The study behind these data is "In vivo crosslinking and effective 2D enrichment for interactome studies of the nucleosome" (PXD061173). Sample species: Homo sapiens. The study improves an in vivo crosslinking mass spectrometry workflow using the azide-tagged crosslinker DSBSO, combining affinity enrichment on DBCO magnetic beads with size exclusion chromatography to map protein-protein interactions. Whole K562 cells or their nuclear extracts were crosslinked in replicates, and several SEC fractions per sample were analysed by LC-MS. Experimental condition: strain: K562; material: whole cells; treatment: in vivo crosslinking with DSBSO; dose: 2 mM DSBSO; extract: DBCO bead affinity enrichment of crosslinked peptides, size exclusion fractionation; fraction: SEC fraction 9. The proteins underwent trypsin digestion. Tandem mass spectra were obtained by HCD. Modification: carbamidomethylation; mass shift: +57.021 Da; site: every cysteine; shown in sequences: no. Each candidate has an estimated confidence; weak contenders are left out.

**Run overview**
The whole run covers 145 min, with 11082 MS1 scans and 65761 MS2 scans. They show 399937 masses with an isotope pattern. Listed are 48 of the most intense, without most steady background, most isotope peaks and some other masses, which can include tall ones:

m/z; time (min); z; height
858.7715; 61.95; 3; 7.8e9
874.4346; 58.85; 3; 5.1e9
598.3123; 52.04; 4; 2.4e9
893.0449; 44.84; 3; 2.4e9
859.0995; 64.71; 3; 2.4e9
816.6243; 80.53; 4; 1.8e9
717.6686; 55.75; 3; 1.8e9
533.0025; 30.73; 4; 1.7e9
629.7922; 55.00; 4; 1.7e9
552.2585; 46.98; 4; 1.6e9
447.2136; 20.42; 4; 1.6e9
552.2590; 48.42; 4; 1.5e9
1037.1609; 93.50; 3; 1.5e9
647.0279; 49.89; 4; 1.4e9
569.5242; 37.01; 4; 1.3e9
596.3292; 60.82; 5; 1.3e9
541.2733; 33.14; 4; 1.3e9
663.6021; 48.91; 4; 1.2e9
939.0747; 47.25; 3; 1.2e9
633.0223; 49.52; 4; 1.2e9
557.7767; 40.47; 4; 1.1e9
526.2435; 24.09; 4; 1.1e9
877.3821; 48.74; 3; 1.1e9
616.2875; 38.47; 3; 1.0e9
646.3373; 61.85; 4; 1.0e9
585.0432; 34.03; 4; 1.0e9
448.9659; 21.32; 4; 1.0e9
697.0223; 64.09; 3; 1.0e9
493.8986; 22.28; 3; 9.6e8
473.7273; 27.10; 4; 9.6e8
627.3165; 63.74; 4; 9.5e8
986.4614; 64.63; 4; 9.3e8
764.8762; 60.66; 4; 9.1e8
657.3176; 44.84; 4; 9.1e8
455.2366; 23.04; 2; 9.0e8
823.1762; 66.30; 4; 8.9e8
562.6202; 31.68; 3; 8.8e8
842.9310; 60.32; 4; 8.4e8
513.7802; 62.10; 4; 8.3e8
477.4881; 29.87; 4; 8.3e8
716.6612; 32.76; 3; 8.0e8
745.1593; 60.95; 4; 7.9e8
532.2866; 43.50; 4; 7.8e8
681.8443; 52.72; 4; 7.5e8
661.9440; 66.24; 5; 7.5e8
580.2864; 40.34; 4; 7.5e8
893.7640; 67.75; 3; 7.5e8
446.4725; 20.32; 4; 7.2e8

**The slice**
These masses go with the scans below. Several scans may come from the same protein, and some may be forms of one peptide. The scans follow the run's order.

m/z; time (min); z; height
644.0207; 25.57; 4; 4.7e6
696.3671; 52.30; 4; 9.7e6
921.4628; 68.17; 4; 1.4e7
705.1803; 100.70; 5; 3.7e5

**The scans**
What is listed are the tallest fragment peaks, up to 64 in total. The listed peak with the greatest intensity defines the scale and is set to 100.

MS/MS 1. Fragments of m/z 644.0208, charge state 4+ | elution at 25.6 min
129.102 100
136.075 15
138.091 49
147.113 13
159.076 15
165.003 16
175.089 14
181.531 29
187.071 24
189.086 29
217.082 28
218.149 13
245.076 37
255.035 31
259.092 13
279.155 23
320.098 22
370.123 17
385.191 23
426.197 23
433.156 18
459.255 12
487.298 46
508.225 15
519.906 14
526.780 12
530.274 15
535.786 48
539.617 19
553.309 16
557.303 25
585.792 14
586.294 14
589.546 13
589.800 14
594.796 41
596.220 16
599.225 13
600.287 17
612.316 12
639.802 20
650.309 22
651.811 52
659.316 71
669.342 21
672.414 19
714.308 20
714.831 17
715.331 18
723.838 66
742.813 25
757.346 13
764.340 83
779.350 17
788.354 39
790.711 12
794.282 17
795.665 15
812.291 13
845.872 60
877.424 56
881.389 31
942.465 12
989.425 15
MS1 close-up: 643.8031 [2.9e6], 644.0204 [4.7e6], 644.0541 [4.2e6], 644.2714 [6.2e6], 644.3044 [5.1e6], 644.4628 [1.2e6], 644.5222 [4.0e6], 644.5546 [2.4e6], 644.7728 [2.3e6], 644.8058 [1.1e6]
Labelled peaks:
y1-18	129.102
Y immonium	136.075
y1	147.113
b2	189.086
b4	433.156
y4	487.298
y9(2+)	530.274
y10-18(2+)	585.792
y10-18(2+) 13C	586.294
y10(2+)	594.796
b5	596.220
y11-18(2+)	650.309
y11(2+)	659.316
y6	672.414
y18(3+)	714.308
y12-18(2+)	714.831
y12-17(2+)	715.331
y12(2+)	723.838
y13-18(2+)	779.350
y13(2+)	788.354
b7-18	794.282
y20(3+)	795.665
b7	812.291
y14(2+)	845.872
y15(2+)	881.389
y17(2+)	989.425
Candidate: STDEYSEADEEEEEEEGKPSRK
Assignment confidence: high, 99%

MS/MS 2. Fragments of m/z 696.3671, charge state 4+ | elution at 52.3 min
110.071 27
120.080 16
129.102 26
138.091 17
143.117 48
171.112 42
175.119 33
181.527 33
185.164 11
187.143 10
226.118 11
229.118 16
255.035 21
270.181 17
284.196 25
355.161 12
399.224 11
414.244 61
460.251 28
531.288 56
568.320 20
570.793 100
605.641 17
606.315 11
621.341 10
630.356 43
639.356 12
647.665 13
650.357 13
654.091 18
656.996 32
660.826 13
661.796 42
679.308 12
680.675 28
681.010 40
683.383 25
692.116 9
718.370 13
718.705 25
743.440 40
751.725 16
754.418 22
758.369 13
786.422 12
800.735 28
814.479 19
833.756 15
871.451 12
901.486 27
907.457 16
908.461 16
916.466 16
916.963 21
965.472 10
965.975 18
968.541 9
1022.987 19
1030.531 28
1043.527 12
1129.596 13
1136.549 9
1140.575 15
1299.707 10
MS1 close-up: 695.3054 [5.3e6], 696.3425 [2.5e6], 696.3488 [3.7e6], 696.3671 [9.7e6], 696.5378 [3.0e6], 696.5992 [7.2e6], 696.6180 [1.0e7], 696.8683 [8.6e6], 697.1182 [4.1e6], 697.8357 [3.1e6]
Labelled peaks:
H immonium	110.071
a2	143.117
b2	171.112
y1	175.119
int ID	229.118
b3	284.196
y8-17(2+)	399.224
y4	460.251
y5	531.288
y17(3+)	605.641
y6	630.356
b18(3+)	656.996
b19(3+)	680.675
b19(3+) 13C	681.010
precursor-17(4+)	692.116
b20(3+)	718.370
b20(3+) 13C	718.705
y7	743.440
y22(3+)	800.735
y8	814.479
y23(3+)	833.756
y24(3+)	871.451
b17-18(2+)	907.457
b17(2+)	916.466
b17(2+) 13C	916.963
y18(2+)	965.472
y18(2+) 13C	965.975
b9	968.541
y19(2+)	1022.987
y21(2+)	1136.549
Candidate: AVIVKNIDDGTSDRPYSHALVAGIDR
Assignment confidence: high, 99%

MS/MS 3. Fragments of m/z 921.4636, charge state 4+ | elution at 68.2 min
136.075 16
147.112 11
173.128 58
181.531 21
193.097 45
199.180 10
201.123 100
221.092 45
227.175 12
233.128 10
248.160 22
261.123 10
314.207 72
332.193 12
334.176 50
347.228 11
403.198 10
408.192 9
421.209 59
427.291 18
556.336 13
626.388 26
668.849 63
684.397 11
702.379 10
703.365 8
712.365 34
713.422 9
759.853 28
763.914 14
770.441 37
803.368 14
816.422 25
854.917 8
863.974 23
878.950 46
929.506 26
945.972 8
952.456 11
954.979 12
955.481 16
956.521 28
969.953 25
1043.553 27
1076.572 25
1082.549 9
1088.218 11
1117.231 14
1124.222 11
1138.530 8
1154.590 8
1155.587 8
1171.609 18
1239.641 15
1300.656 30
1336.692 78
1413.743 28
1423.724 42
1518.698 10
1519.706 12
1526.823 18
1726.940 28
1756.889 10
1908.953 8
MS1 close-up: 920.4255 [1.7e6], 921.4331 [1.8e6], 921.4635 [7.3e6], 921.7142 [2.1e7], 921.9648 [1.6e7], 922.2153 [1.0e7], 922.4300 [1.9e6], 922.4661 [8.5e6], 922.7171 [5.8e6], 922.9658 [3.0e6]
Labelled peaks: nothing assigned
Candidate: no reliable match

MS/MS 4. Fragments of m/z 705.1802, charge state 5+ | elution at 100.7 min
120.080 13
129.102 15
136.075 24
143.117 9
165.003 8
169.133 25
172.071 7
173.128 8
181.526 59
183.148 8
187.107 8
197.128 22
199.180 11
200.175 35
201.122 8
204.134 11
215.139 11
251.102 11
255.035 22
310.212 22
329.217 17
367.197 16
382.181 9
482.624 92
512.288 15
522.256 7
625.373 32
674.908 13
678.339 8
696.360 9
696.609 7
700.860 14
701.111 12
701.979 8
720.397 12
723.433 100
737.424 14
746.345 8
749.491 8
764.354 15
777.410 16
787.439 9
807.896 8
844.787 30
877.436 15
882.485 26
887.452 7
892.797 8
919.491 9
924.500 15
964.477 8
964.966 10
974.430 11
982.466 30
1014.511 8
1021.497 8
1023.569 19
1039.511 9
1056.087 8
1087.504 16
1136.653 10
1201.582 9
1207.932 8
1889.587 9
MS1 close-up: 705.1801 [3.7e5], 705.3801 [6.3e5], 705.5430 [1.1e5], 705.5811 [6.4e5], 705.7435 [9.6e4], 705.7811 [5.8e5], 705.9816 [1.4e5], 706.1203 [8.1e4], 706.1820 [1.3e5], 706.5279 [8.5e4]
Labelled peaks:
y1-18	129.102
Y immonium	136.075
int PV-28	169.133
int GN	172.071
y2-17	187.107
int PV	197.128
y2	204.134
b2	251.102
int IPV	310.212
y3	367.197
y13(3+)	482.624
y9(2+)	512.288
b5	522.256
y11(2+)	625.373
y12(2+)	674.908
y13(2+)	723.433
b8-18	746.345
b8	764.354
y21(3+)	787.439
y23(3+)	844.787
b9	877.436
y24(3+)	882.485
y8	924.500
b19(2+)	982.466
y9	1023.569
y10	1136.653
Candidate: YSTGLAGNLLGDLHYTTEGIPVLIVGHHILYGK
Assignment confidence: fairly high, 90%

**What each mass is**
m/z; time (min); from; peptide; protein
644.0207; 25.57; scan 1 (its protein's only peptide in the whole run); STDEYSEADEEEEEEEGKPSRK; RSF1 (rests on one peptide)
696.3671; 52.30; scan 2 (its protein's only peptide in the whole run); AVIVKNIDDGTSDRPYSHALVAGIDR; RPL27 (rests on one peptide)
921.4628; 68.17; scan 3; unassigned; -
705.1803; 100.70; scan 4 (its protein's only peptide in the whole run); YSTGLAGNLLGDLHYTTEGIPVLIVGHHILYGK; CHTF8 (rests on one peptide)